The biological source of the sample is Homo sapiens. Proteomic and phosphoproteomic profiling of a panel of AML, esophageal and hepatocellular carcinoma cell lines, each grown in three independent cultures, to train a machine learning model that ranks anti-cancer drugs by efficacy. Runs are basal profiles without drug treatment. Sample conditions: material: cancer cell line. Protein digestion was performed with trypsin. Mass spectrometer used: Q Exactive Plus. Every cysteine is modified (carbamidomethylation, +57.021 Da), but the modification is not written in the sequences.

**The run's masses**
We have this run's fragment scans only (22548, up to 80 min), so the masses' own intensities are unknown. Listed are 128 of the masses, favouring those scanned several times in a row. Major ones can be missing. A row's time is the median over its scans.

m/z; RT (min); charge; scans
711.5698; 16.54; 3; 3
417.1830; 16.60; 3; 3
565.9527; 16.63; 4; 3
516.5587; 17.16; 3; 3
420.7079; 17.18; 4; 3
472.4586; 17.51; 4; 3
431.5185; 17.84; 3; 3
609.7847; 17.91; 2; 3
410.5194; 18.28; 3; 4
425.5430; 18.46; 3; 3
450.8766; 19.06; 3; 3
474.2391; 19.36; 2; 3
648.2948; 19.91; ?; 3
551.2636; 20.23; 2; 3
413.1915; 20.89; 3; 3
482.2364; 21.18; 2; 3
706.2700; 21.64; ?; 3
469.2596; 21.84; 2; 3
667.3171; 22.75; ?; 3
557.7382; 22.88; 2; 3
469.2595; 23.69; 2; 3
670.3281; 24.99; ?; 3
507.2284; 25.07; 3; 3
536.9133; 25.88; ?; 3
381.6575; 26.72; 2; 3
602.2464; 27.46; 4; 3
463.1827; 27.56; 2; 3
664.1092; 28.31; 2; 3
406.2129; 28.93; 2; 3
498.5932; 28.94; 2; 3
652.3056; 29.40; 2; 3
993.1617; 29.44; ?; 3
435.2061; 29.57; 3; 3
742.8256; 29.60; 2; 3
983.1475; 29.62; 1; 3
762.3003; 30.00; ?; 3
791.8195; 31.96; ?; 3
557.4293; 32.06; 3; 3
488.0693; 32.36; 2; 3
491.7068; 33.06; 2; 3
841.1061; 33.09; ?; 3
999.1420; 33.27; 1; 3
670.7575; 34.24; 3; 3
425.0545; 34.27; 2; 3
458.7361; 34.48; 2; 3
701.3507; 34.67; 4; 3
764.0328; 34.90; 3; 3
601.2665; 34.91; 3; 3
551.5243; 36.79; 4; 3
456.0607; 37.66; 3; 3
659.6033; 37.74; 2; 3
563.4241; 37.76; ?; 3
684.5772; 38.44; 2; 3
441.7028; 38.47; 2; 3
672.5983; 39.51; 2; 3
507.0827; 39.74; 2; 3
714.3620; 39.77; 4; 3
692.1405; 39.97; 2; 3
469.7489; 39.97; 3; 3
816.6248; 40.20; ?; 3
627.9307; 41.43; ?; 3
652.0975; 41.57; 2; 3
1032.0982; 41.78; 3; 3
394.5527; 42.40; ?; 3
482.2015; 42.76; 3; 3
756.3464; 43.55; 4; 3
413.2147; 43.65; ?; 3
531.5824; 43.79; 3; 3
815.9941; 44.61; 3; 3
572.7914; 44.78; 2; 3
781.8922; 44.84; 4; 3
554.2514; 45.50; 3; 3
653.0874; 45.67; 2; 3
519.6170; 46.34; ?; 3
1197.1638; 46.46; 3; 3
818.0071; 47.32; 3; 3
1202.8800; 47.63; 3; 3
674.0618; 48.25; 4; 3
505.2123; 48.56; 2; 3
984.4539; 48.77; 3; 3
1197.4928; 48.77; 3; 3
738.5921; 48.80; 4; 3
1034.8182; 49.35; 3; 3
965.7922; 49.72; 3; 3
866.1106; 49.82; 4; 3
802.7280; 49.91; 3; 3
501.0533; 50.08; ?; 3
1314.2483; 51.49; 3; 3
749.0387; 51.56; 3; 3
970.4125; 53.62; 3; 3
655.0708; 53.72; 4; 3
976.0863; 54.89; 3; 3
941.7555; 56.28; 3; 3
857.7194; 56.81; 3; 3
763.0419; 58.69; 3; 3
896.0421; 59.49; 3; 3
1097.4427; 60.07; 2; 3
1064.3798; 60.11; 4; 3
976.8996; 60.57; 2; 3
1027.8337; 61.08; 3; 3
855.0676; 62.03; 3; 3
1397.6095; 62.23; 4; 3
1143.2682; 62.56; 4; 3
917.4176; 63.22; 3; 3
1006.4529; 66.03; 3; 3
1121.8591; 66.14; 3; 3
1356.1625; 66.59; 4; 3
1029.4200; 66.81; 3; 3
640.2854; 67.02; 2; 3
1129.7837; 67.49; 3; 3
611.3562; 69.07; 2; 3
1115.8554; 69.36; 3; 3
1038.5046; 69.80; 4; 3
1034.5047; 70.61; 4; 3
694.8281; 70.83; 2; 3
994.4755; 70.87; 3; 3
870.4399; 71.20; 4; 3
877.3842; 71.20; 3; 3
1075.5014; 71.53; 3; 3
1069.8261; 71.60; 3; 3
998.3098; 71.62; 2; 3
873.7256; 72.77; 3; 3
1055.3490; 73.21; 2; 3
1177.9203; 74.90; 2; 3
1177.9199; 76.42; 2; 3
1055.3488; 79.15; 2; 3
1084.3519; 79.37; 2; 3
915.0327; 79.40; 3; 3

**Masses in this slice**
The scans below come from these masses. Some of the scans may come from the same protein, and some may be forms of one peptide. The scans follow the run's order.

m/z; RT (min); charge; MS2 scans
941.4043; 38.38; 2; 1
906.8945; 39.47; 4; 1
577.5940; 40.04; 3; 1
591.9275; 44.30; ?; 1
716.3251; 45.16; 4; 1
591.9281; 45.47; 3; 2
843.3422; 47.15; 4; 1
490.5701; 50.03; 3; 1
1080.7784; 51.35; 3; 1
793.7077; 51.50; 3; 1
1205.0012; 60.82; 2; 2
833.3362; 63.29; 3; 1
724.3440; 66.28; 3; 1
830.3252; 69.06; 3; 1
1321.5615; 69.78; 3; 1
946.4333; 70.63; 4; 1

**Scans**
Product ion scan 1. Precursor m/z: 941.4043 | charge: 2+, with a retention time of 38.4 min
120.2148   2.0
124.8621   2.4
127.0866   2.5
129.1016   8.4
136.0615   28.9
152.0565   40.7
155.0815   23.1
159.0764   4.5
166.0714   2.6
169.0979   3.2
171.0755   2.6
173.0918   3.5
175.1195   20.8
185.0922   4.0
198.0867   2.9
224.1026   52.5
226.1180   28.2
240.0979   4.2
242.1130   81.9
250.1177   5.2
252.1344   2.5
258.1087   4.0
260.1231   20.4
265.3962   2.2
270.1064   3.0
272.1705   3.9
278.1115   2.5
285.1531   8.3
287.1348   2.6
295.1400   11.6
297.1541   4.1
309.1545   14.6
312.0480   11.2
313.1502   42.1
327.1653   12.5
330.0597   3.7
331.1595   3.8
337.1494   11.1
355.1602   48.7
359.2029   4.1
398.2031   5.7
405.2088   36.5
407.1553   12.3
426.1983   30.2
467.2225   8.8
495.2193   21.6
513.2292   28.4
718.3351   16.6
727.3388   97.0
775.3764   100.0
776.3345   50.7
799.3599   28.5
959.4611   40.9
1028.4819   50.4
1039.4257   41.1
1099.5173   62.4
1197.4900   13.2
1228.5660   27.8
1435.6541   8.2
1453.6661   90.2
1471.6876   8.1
Best candidate: ASTAPGAEAS(+79.97)PSPCITER, 0.95
Source protein: ADP-ribosylation factor-like protein 6-interacting protein 4 (ARL6IP4, Q66PJ3)
Explained peaks: y6 = 775.3764, y14-H3PO4++ = 727.3388, y14-H3PO4 = 1453.6661, b3-H2O = 242.1130, y10-H3PO4 = 1099.5173, y14++ = 776.3345, y9-H3PO4 = 1028.4819, internal PGAE = 355.1602, b4-H2O = 313.1502, y8 = 959.4611, y3 = 405.2088, internal PGAEA = 426.1983, internal APG = 226.1180, y11-H3PO4 = 1228.5660, internal PG = 155.0815, y1 = 175.1195, b3 = 260.1231, y10 = 1197.4900, internal TAPG = 327.1653, b6-H2O = 467.2225, b2 = 159.0764, internal GAE-H2O = 240.0979, internal APGA = 297.1541, internal PS = 185.0922, internal GAE = 258.1087, b4 = 331.1595, internal TA = 173.0918, internal AP = 169.0979, y2-NH3 = 287.1348, internal PG-CO = 127.0866

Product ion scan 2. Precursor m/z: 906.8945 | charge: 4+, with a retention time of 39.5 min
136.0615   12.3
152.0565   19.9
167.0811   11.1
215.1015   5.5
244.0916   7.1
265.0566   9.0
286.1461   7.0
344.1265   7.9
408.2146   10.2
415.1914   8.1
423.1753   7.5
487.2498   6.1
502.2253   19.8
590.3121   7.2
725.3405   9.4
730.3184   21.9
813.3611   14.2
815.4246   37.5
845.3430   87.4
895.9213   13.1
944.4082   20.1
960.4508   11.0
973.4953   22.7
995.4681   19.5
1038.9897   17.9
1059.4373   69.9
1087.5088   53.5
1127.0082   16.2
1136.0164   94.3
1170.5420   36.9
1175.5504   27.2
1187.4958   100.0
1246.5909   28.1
Best candidate: REESPMDVDQPS(+79.97)PSAQDTQSIASDGTPQGEKEK, 0.98
Source protein: E3 ubiquitin-protein ligase HUWE1 (HUWE1, Q7Z6Z7)
Explained peaks: b10 = 1187.4958, b7 = 845.3430, b9 = 1059.4373, y21++ = 1087.5088, y7 = 815.4246, y23-H3PO4++ = 1170.5420, y12 = 1246.5909, y11 = 1175.5504, y9 = 973.4953, b6 = 730.3184, b8 = 944.4082, b4 = 502.2253, y19++ = 995.4681, y20++ = 1038.9897, y23+++ = 813.3611, y17++ = 895.9213, y7++ = 408.2146, y21+++ = 725.3405, internal PS(+79.97) = 265.0566, b3 = 415.1914, internal PMD = 344.1265, b7++ = 423.1753, y5 = 590.3121, internal DQ = 244.0916, b2 = 286.1461, y9++ = 487.2498, internal DV = 215.1015

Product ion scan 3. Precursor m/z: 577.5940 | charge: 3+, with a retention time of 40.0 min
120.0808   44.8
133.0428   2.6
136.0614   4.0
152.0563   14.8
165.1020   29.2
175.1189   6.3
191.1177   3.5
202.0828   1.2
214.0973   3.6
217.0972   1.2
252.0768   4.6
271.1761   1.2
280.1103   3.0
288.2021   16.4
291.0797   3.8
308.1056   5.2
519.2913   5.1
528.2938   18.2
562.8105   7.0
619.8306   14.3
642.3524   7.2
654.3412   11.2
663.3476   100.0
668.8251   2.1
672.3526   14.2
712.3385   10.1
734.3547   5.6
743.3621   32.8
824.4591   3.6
Best candidate: FCSNSGRLS(+79.97)GPAELR, 0.85; or FCSNS(+79.97)GRLSGPAELR, 0.15
The fragments leave the site open.
Source protein: Melanoma inhibitory activity protein 2 (MIA2, Q96PC5)
Explained peaks, assuming the first: y13-H3PO4++ = 663.3476, F immonium = 120.0808, y14-H3PO4++ = 743.3621, y2 = 288.2021, y12-H3PO4++ = 619.8306, y13++ = 712.3385, y6 = 642.3524, y11-H3PO4++ = 562.8105, y1 = 175.1189, b2 = 308.1056, y10-H3PO4++ = 519.2913, y8-H3PO4 = 824.4591, a2 = 280.1103, C(cam) immonium = 133.0428, y12++ = 668.8251, internal SN = 202.0828, y2-NH3 = 271.1761

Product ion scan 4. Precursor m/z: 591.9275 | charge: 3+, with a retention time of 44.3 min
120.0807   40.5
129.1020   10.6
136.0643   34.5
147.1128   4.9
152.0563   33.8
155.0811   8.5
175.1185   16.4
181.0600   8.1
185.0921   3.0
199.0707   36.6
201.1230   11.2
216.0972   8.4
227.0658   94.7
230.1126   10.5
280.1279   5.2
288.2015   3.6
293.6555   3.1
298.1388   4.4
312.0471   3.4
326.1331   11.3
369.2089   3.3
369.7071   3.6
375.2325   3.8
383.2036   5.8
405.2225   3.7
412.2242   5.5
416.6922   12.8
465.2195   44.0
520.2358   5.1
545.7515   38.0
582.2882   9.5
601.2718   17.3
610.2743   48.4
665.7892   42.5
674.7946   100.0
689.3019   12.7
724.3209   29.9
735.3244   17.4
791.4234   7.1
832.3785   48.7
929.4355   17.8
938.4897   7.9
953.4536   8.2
Best candidate: TSSLT(+79.97)QFPPSQSEER, 0.35; or TS(+79.97)SLTQFPPSQSEER, 0.25; or TSS(+79.97)LTQFPPSQSEER, 0.20; or T(+79.97)SSLTQFPPSQSEER, 0.10
The fragments leave the site open.
Source protein: Ran-binding protein 3 (RANBP3, Q9H6Z4)
Explained peaks, assuming the first: y7 = 832.3785, y8++ = 465.2195, F immonium = 120.0807, y8 = 929.4355, y6 = 735.3244, y1 = 175.1185, y7++ = 416.6922, y4 = 520.2358

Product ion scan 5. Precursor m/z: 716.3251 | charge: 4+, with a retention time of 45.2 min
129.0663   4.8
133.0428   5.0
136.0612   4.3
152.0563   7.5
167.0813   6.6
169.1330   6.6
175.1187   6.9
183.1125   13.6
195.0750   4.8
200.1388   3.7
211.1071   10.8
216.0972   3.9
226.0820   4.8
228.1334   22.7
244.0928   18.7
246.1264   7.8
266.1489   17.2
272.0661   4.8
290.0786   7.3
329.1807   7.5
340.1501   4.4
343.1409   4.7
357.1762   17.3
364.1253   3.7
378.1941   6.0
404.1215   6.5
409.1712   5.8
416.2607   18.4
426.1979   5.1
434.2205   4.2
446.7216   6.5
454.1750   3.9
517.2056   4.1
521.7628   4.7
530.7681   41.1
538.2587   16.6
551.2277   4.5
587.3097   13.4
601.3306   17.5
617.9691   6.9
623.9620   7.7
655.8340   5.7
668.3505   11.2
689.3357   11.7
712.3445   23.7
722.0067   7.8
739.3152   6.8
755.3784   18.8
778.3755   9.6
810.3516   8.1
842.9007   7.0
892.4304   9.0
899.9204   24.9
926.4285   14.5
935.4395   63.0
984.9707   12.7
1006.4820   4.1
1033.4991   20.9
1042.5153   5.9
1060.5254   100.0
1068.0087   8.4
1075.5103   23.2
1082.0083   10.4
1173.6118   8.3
Best candidate: LNECIS(+79.97)PVANEMNHLPAHSHDLQR, 0.99
Source protein: Nuclear autoantigen Sp-100 (SP100, P23497)
Explained peaks: y9 = 1060.5254, y16++ = 935.4395, y9++ = 530.7681, y15++ = 899.9204, b2 = 228.1334, y18++ = 1033.4991, y6 = 755.3784, internal NE = 244.0928, y3 = 416.2607, b3 = 357.1762, y4++ = 266.1489, y16-H2O++ = 926.4285, y10++ = 587.3097, y17++ = 984.9707, y18+++ = 689.3357, y5 = 668.3505, b2-NH3 = 211.1071, y13++ = 778.3755, y7 = 892.4304, y19-H3PO4++ = 1068.0087, y10 = 1173.6118, y16+++ = 623.9620, a3 = 329.1807, internal EC = 290.0786, y14++ = 842.9007, y1 = 175.1187, y7++ = 446.7216, internal NEC = 404.1215, y6++ = 378.1941, y9-H2O = 1042.5153, y11++ = 655.8340, C(cam) immonium = 133.0428, internal NE-H2O = 226.0820, y9-H2O++ = 521.7628, b3-NH3 = 340.1501, b4 = 517.2056, internal NE-CO = 216.0972, a2 = 200.1388, internal S(+79.97)PV = 364.1253

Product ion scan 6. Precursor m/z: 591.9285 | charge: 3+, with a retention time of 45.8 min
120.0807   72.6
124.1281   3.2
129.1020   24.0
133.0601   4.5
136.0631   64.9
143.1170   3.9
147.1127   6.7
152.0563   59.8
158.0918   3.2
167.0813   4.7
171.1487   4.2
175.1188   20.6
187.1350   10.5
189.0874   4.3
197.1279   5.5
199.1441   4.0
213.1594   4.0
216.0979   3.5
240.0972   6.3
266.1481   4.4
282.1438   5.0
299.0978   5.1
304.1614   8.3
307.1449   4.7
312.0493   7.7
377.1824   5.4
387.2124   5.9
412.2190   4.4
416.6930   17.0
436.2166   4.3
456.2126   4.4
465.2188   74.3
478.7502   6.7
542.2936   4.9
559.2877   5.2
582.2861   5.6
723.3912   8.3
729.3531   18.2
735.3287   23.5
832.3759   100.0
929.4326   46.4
Best candidate: TSSLT(+79.97)QFPPSQSEER, 0.50; or TSS(+79.97)LTQFPPSQSEER, 0.35
The fragments leave the site open.
Source protein: Ran-binding protein 3 (RANBP3, Q9H6Z4)
Explained peaks, assuming the first: y7 = 832.3759, y8++ = 465.2188, F immonium = 120.0807, y8 = 929.4326, y6 = 735.3287, y1 = 175.1188, y7++ = 416.6930, y2 = 304.1614, internal PPS = 282.1438, y8-H2O++ = 456.2126, b2 = 189.0874, internal SQ = 216.0979, y1-NH3 = 158.0918

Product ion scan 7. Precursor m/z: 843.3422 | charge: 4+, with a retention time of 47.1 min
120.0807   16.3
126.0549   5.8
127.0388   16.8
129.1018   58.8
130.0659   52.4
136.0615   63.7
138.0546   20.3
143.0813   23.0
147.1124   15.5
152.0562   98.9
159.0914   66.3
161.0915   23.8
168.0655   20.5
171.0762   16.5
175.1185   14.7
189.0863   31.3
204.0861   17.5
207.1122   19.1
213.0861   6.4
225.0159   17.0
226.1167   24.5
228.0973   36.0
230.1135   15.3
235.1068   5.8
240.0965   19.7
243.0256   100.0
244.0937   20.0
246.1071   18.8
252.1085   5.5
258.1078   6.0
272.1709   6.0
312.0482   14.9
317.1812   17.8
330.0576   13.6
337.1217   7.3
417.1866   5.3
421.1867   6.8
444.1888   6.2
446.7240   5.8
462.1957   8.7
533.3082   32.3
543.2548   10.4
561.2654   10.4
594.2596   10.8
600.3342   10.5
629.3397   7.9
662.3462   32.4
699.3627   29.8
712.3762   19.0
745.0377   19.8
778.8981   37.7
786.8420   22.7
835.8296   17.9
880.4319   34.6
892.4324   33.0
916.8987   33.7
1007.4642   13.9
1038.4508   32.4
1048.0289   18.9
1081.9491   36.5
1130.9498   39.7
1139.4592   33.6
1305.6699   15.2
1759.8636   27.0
Best candidate: STGVSFWTQDSDENEQEQQS(+79.97)DTEEGSNKK, 0.65; or STGVS(+79.97)FWTQDSDENEQEQQSDTEEGSNKK, 0.10; or STGVSFWTQDS(+79.97)DENEQEQQSDTEEGSNKK, 0.05; or STGVSFWT(+79.97)QDSDENEQEQQSDTEEGSNKK, 0.05
The fragments leave the site open.
Source protein: Protein phosphatase 1 regulatory subunit 12A (PPP1R12A, O14974)
Explained peaks, assuming the first: W immonium = 159.0914, y1-H2O = 129.1018, b3-H2O = 228.0973, y16-H3PO4++ = 916.8987, y8 = 892.4324, y6 = 662.3462, y5 = 533.3082, b2 = 189.0863, a2 = 161.0915, b3 = 246.1071, y14-NH3++ = 835.8296, b2-H2O = 171.0762, F immonium = 120.0807, y1 = 147.1124, y9 = 1007.4642, b6-H2O = 561.2654, internal SFW = 421.1867, y8++ = 446.7240

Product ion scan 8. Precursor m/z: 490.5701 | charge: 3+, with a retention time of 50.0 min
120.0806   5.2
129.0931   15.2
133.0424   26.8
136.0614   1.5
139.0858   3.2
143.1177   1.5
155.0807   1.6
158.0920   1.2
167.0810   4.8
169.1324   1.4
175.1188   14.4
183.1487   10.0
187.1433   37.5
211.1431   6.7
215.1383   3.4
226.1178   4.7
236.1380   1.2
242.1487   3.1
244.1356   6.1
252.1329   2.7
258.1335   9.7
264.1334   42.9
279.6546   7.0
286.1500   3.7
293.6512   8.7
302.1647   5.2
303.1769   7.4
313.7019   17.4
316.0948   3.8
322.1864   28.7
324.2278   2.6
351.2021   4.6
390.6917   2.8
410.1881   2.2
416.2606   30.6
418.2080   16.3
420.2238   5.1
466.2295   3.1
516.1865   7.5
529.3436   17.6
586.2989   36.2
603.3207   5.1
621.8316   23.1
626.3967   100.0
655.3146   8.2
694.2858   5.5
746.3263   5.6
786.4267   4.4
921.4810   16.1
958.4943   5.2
Best candidate: S(+79.97)PPPGPACPLLQR, 0.99
Source protein: Rho GTPase-activating protein 9 (ARHGAP9, Q9BRR9)
Explained peaks: y5 = 626.3967, b3-H3PO4 = 264.1334, b7-H3PO4 = 586.2989, y3 = 416.2606, C(cam) immonium = 133.0424, y4 = 529.3436, y5++ = 313.7019, b5-H3PO4 = 418.2080, y1 = 175.1188, internal PL-CO = 183.1487, b5 = 516.1865, y2 = 303.1769, internal PL = 211.1431, b8-H3PO4 = 746.3263, internal PPGPA = 420.2238, y11++ = 603.3207, b2-H3PO4 = 167.0810, internal GPA = 226.1178, y6 = 786.4267, y2-NH3 = 286.1500, internal LQ = 242.1487, internal PPG = 252.1329, internal PLL = 324.2278, internal PG = 155.0807, y1-NH3 = 158.0920

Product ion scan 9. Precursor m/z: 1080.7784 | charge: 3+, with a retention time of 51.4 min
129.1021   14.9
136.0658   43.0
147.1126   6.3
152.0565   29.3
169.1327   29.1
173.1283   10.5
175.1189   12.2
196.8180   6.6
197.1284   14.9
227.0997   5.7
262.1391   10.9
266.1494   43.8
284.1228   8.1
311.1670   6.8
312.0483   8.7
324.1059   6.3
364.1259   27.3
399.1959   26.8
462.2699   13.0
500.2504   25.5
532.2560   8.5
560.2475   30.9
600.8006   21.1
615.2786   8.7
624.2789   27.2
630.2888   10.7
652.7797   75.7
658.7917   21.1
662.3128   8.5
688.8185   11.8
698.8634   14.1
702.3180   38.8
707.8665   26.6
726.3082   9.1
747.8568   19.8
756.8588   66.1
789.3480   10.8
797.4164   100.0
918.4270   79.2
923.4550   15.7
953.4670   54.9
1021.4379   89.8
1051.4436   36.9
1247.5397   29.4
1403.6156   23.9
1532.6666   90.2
Best candidate: SLGYHGSSYS(+79.97)PEGVEPVS(+79.97)PVS(+79.97)SPSLTHDK, 0.98
Source protein: Nuclear receptor corepressor 2 (NCOR2, Q9Y618)
Explained peaks: y7 = 797.4164, b15-H3PO4 = 1532.6666, b10-H3PO4 = 1021.4379, b13-H3PO4++ = 652.7797, y14-H3PO4++ = 756.8588, y9-H3PO4 = 953.4670, b7 = 702.3180, y9 = 1051.4436, internal PVS(+79.97)PV = 560.2475, b12-H3PO4 = 1247.5397, internal PV-CO = 169.1327, internal PVS(+79.97) = 364.1259, y11++ = 624.2789, y3 = 399.1959, y4 = 500.2504, b14-H3PO4 = 1403.6156, y12-H3PO4++ = 658.7917, internal PV = 197.1284, y1-H2O = 129.1021, y2 = 262.1391, b8 = 789.3480, a2 = 173.1283, b6 = 615.2786, internal PEG = 284.1228, y1 = 147.1126, internal PE = 227.0997

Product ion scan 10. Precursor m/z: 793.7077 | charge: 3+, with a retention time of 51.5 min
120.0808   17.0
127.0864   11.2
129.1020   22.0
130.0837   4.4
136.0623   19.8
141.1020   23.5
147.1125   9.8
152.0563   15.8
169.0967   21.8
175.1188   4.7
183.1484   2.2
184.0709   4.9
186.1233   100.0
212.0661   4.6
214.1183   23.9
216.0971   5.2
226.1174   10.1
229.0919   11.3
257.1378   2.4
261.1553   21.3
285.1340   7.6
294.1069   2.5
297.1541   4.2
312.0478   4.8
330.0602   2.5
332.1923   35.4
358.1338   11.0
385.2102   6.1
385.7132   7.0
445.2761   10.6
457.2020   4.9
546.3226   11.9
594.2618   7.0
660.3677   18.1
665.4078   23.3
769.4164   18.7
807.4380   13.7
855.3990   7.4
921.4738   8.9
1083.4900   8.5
Best candidate: NVNNEVHFFENNNFNTIANK, 0.99
Source protein: Eukaryotic translation initiation factor 2A (EIF2A, Q9BY44)
Explained peaks: a2 = 186.1233, y3 = 332.1923, b2 = 214.1183, y1-H2O = 129.1020, y2 = 261.1553, y6 = 660.3677, F immonium = 120.0808, y7 = 807.4380, y5 = 546.3226, internal NN = 229.0919, internal NNE = 358.1338, y4 = 445.2761, y1 = 147.1125, y8 = 921.4738, y18++ = 1083.4900, internal HF = 285.1340, y14++ = 855.3990, internal NT = 216.0971, internal VNNE = 457.2020, y1-NH3 = 130.0837, internal HF-CO = 257.1378

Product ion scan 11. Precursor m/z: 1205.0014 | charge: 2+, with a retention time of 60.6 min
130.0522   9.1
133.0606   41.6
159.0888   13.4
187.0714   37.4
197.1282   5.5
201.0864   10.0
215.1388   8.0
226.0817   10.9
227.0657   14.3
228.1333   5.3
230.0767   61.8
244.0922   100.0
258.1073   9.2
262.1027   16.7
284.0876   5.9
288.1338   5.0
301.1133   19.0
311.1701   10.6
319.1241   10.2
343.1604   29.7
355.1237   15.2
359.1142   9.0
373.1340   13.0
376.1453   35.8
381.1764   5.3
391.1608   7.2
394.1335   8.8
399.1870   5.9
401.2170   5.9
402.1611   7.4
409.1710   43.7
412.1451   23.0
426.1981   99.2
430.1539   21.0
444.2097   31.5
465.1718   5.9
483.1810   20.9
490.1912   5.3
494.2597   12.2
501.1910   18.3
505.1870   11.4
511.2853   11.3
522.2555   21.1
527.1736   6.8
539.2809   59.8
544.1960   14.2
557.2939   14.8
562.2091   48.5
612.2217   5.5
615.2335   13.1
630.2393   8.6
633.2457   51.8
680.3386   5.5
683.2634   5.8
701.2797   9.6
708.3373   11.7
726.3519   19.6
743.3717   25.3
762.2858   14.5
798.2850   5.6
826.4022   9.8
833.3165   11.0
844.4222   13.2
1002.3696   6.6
Best candidate: DNLTLWTSDTQGDEAEAGEGGEN, 0.99
Source protein: 14-3-3 protein zeta/delta (YWHAZ, P63104)
Explained peaks: y2-H2O = 244.0922, b4-H2O = 426.1981, b2 = 230.0767, b5-H2O = 539.2809, y7 = 633.2457, y6 = 562.2091, y1 = 133.0606, internal GE = 187.0714, y4 = 376.1453, b4 = 444.2097, b3 = 343.1604, b6 = 743.3717, internal QGDE = 430.1539, y3-H2O = 301.1133, y2 = 262.1027, b5 = 557.2939, y8 = 762.2858, y6-H2O = 544.1960, W immonium = 159.0888, b7 = 844.4222, y7-H2O = 615.2335, internal GDEA = 373.1340, y5 = 505.1870, y3 = 319.1241, internal EA = 201.0864, b7-H2O = 826.4022, internal EAG = 258.1073, internal LT = 215.1388, internal DTQG = 402.1611, internal TLW = 401.2170, internal LT-H2O = 197.1282, internal NL = 228.1333, internal WTSD = 490.1912, internal WT = 288.1338

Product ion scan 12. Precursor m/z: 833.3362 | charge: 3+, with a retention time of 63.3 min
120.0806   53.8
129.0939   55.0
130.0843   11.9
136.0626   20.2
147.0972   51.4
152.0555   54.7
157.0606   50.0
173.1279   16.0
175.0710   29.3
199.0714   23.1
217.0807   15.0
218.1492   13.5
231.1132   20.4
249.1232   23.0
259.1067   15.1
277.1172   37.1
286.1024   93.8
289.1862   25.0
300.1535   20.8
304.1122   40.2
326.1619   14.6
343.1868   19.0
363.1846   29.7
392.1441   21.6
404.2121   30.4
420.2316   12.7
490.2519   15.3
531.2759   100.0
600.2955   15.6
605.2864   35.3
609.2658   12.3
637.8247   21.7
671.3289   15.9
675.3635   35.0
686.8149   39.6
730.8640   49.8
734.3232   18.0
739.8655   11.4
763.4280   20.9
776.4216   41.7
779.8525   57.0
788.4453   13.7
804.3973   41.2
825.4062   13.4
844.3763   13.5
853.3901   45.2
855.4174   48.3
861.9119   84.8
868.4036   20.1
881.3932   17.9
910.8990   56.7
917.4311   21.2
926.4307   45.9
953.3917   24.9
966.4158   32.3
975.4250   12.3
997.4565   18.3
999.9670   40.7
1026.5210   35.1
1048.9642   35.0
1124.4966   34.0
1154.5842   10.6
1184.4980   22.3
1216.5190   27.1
Best candidate: SSEFEDFWRPPS(+79.97)PSAS(+79.97)PASEK, 0.98
Source protein: Zinc finger protein Gfi-1 (GFI1, Q99684)
Explained peaks: y5 = 531.2759, b3-H2O = 286.1024, y14-H3PO4++ = 779.8525, y16-H3PO4++ = 910.8990, F immonium = 120.0806, b2-H2O = 157.0606, y9-H3PO4 = 855.4174, y15-H3PO4++ = 853.3901, b3 = 304.1122, y13-H3PO4++ = 686.8149, internal EF = 277.1172, y18-H3PO4++ = 1048.9642, y3 = 363.1846, b2 = 175.0710, y12-H3PO4 = 1216.5190, y9 = 953.3917, internal SE-H2O = 199.0714, internal EF-CO = 249.1232, b9 = 1184.4980, internal FED = 392.1441, internal WR = 343.1868, y7-H3PO4 = 671.3289, y6-H3PO4 = 600.2955, internal FWR = 490.2519, internal EF-H2O = 259.1067, internal SE = 217.0807, y17-H3PO4++ = 975.4250, y1-NH3 = 130.0843

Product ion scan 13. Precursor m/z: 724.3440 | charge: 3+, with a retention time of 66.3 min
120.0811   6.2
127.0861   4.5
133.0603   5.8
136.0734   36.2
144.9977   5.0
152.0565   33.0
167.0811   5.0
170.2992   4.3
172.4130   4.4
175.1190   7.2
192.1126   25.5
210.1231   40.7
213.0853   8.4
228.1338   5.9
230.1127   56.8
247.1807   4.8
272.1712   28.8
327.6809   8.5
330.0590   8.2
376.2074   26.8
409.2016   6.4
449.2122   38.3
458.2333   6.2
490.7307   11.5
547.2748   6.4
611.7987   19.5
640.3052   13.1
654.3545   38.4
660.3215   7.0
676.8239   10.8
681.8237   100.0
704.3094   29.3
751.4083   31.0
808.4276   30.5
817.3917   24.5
Best candidate: ETYYLSDS(+79.97)PLLGPPVGEPR via the M+1 peak, 0.35; or ETY(+79.97)YLSDSPLLGPPVGEPR via the M+1 peak, 0.20; or ETYYLS(+79.97)DSPLLGPPVGEPR via the M+1 peak, 0.10; or ETYY(+79.97)LSDSPLLGPPVGEPR via the M+1 peak, 0.10
The fragments leave the site open.
Source protein: G2 and S phase-expressed protein 1 (GTSE1, Q9NYZ3), if the peptide is right
Explained peaks, assuming the first: y6 = 654.3545, Y immonium = 136.0734, y7 = 751.4083, y8 = 808.4276, y2 = 272.1712, y7++ = 376.2074, y6++ = 327.6809, b2-H2O = 213.0853, y1 = 175.1190, y4 = 458.2333

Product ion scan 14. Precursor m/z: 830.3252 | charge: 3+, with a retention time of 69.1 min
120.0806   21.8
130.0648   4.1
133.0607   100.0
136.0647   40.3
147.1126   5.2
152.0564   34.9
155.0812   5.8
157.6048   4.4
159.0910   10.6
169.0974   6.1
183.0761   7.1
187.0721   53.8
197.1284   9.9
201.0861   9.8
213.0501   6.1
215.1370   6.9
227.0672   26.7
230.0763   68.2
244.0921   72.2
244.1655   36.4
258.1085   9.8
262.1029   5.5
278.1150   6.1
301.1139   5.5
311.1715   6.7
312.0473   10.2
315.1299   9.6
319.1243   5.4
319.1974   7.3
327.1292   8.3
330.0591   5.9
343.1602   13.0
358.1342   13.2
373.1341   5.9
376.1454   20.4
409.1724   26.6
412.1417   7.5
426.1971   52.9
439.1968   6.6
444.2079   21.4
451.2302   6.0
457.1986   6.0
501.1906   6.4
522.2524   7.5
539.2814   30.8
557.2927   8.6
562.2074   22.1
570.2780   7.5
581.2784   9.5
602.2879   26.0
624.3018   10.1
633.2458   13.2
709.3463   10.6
Best candidate: DNLTLWTS(+79.97)DTQGDEAEAGEGGEN, 0.40; or DNLTLWT(+79.97)SDTQGDEAEAGEGGEN, 0.25; or DNLTLWTSDT(+79.97)QGDEAEAGEGGEN, 0.25
The fragments leave the site open.
Source protein: 14-3-3 protein zeta/delta (YWHAZ, P63104)
Explained peaks, assuming the first: y1 = 133.0607, y2-H2O = 244.0921, b2 = 230.0763, internal GE = 187.0721, b4-H2O = 426.1971, b5-H2O = 539.2814, y6 = 562.2074, b4 = 444.2079, y4 = 376.1454, y7 = 633.2458, y4-H2O = 358.1342, b3 = 343.1602, W immonium = 159.0910, internal LT-H2O = 197.1284, internal EAG = 258.1085, internal EA = 201.0861, internal AGEG = 315.1299, b5 = 557.2927, internal EA-H2O = 183.0761, internal LT = 215.1370, b2-NH3 = 213.0501, internal GDEA = 373.1341, y3-H2O = 301.1139, y2 = 262.1029, y3 = 319.1243

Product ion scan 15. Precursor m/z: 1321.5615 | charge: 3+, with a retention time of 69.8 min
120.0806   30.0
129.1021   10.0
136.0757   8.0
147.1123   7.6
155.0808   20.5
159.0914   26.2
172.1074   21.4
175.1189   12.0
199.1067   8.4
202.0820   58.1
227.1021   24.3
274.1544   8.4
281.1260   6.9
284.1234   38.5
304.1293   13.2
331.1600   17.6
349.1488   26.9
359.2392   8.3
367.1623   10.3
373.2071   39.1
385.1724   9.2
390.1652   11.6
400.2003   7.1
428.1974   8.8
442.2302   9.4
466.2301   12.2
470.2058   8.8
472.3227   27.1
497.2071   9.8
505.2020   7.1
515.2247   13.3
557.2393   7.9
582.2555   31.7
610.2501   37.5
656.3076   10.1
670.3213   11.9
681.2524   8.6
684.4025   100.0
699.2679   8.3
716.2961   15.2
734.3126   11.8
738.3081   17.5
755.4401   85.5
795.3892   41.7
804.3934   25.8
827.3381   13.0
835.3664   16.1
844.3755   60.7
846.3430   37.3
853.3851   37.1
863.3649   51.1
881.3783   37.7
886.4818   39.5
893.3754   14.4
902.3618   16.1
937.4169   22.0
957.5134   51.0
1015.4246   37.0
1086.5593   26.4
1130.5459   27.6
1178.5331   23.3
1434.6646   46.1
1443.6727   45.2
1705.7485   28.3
Best candidate: SNFSSGPGFPEYGYPADTVWPAMEQVS(+79.97)SRPTS(+79.97)PEK, 0.60; or SNFSSGPGFPEYGYPADTVWPAMEQVSS(+79.97)RPTS(+79.97)PEK, 0.25
The fragments leave the site open.
Source protein: Protein transport protein Sec16A (SEC16A, O15027)
Explained peaks, assuming the first: b2 = 202.0820, b9-H2O = 863.3649, y3 = 373.2071, internal PAD = 284.1234, b9 = 881.3783, internal PEYGY = 610.2501, y15-H3PO4++ = 853.3851, F immonium = 120.0806, y15-H3PO4 = 1705.7485, b3 = 349.1488, W immonium = 159.0914, y6 = 738.3081, y15++ = 902.3618, b8-H2O = 716.2961, y15-H2O++ = 893.3754, internal PADTVW = 670.3213, b8 = 734.3126, internal PEY = 390.1652, internal PAMEQV = 656.3076, y1-H2O = 129.1021, y4-H3PO4 = 442.2302, internal PADT = 385.1724, Y immonium = 136.0757, internal PAMEQ = 557.2393, y1 = 147.1123, b5-H2O = 505.2020

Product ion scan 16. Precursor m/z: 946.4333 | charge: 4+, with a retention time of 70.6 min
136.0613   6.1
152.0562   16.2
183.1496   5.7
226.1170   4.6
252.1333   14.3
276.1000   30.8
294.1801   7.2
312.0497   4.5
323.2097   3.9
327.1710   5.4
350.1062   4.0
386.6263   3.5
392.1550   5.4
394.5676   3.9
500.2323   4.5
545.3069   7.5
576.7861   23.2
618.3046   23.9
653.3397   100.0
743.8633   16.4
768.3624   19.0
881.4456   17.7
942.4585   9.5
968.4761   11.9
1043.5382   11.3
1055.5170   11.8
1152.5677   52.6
Best candidate: ESQLAHIKDEPPPLS(+79.97)PAPLT(+79.97)PAT(+79.97)PSSLDPFFSR, 0.20; or ES(+79.97)QLAHIKDEPPPLS(+79.97)PAPLTPAT(+79.97)PSSLDPFFSR, 0.20; or ES(+79.97)QLAHIKDEPPPLSPAPLT(+79.97)PAT(+79.97)PSSLDPFFSR, 0.10; or ES(+79.97)QLAHIKDEPPPLS(+79.97)PAPLT(+79.97)PATPSSLDPFFSR, 0.05
The fragments leave the site open.
Source protein: E3 ubiquitin-protein ligase HUWE1 (HUWE1, Q7Z6Z7), if the peptide is right
Explained peaks, assuming the first: y5 = 653.3397, y10 = 1152.5677, y11-H3PO4++ = 618.3046, y10++ = 576.7861, y6 = 768.3624, y7 = 881.4456, y8 = 968.4761, y9 = 1055.5170, internal PLT(+79.97) = 392.1550, y5++ = 327.1710, internal PSSLD = 500.2323

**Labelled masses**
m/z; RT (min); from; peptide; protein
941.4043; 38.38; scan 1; ASTAPGAEAS(+79.97)PSPCITER; ARL6IP4
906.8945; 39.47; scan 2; REESPMDVDQPS(+79.97)PSAQDTQSIASDGTPQGEKEK; HUWE1
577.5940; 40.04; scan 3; FCSNSGRLS(+79.97)GPAELR (site uncertain); MIA2
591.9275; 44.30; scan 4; TSSLT(+79.97)QFPPSQSEER (site uncertain); RANBP3
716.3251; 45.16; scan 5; LNECIS(+79.97)PVANEMNHLPAHSHDLQR; SP100
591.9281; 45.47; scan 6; TSSLT(+79.97)QFPPSQSEER (site uncertain); RANBP3
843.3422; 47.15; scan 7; STGVSFWTQDSDENEQEQQS(+79.97)DTEEGSNKK (site uncertain); PPP1R12A
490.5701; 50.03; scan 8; S(+79.97)PPPGPACPLLQR; ARHGAP9
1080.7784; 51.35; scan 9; SLGYHGSSYS(+79.97)PEGVEPVS(+79.97)PVS(+79.97)SPSLTHDK; NCOR2
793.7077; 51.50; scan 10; NVNNEVHFFENNNFNTIANK; EIF2A
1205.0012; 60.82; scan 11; DNLTLWTSDTQGDEAEAGEGGEN; YWHAZ
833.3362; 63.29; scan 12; SSEFEDFWRPPS(+79.97)PSAS(+79.97)PASEK; GFI1
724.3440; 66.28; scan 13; ETYYLSDS(+79.97)PLLGPPVGEPR via the M+1 peak (only a guess); GTSE1, if the peptide is right
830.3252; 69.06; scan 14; DNLTLWTS(+79.97)DTQGDEAEAGEGGEN (site uncertain); YWHAZ
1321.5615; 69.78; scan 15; SNFSSGPGFPEYGYPADTVWPAMEQVS(+79.97)SRPTS(+79.97)PEK (site uncertain); SEC16A
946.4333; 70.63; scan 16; ESQLAHIKDEPPPLS(+79.97)PAPLT(+79.97)PAT(+79.97)PSSLDPFFSR (only a guess); HUWE1, if the peptide is right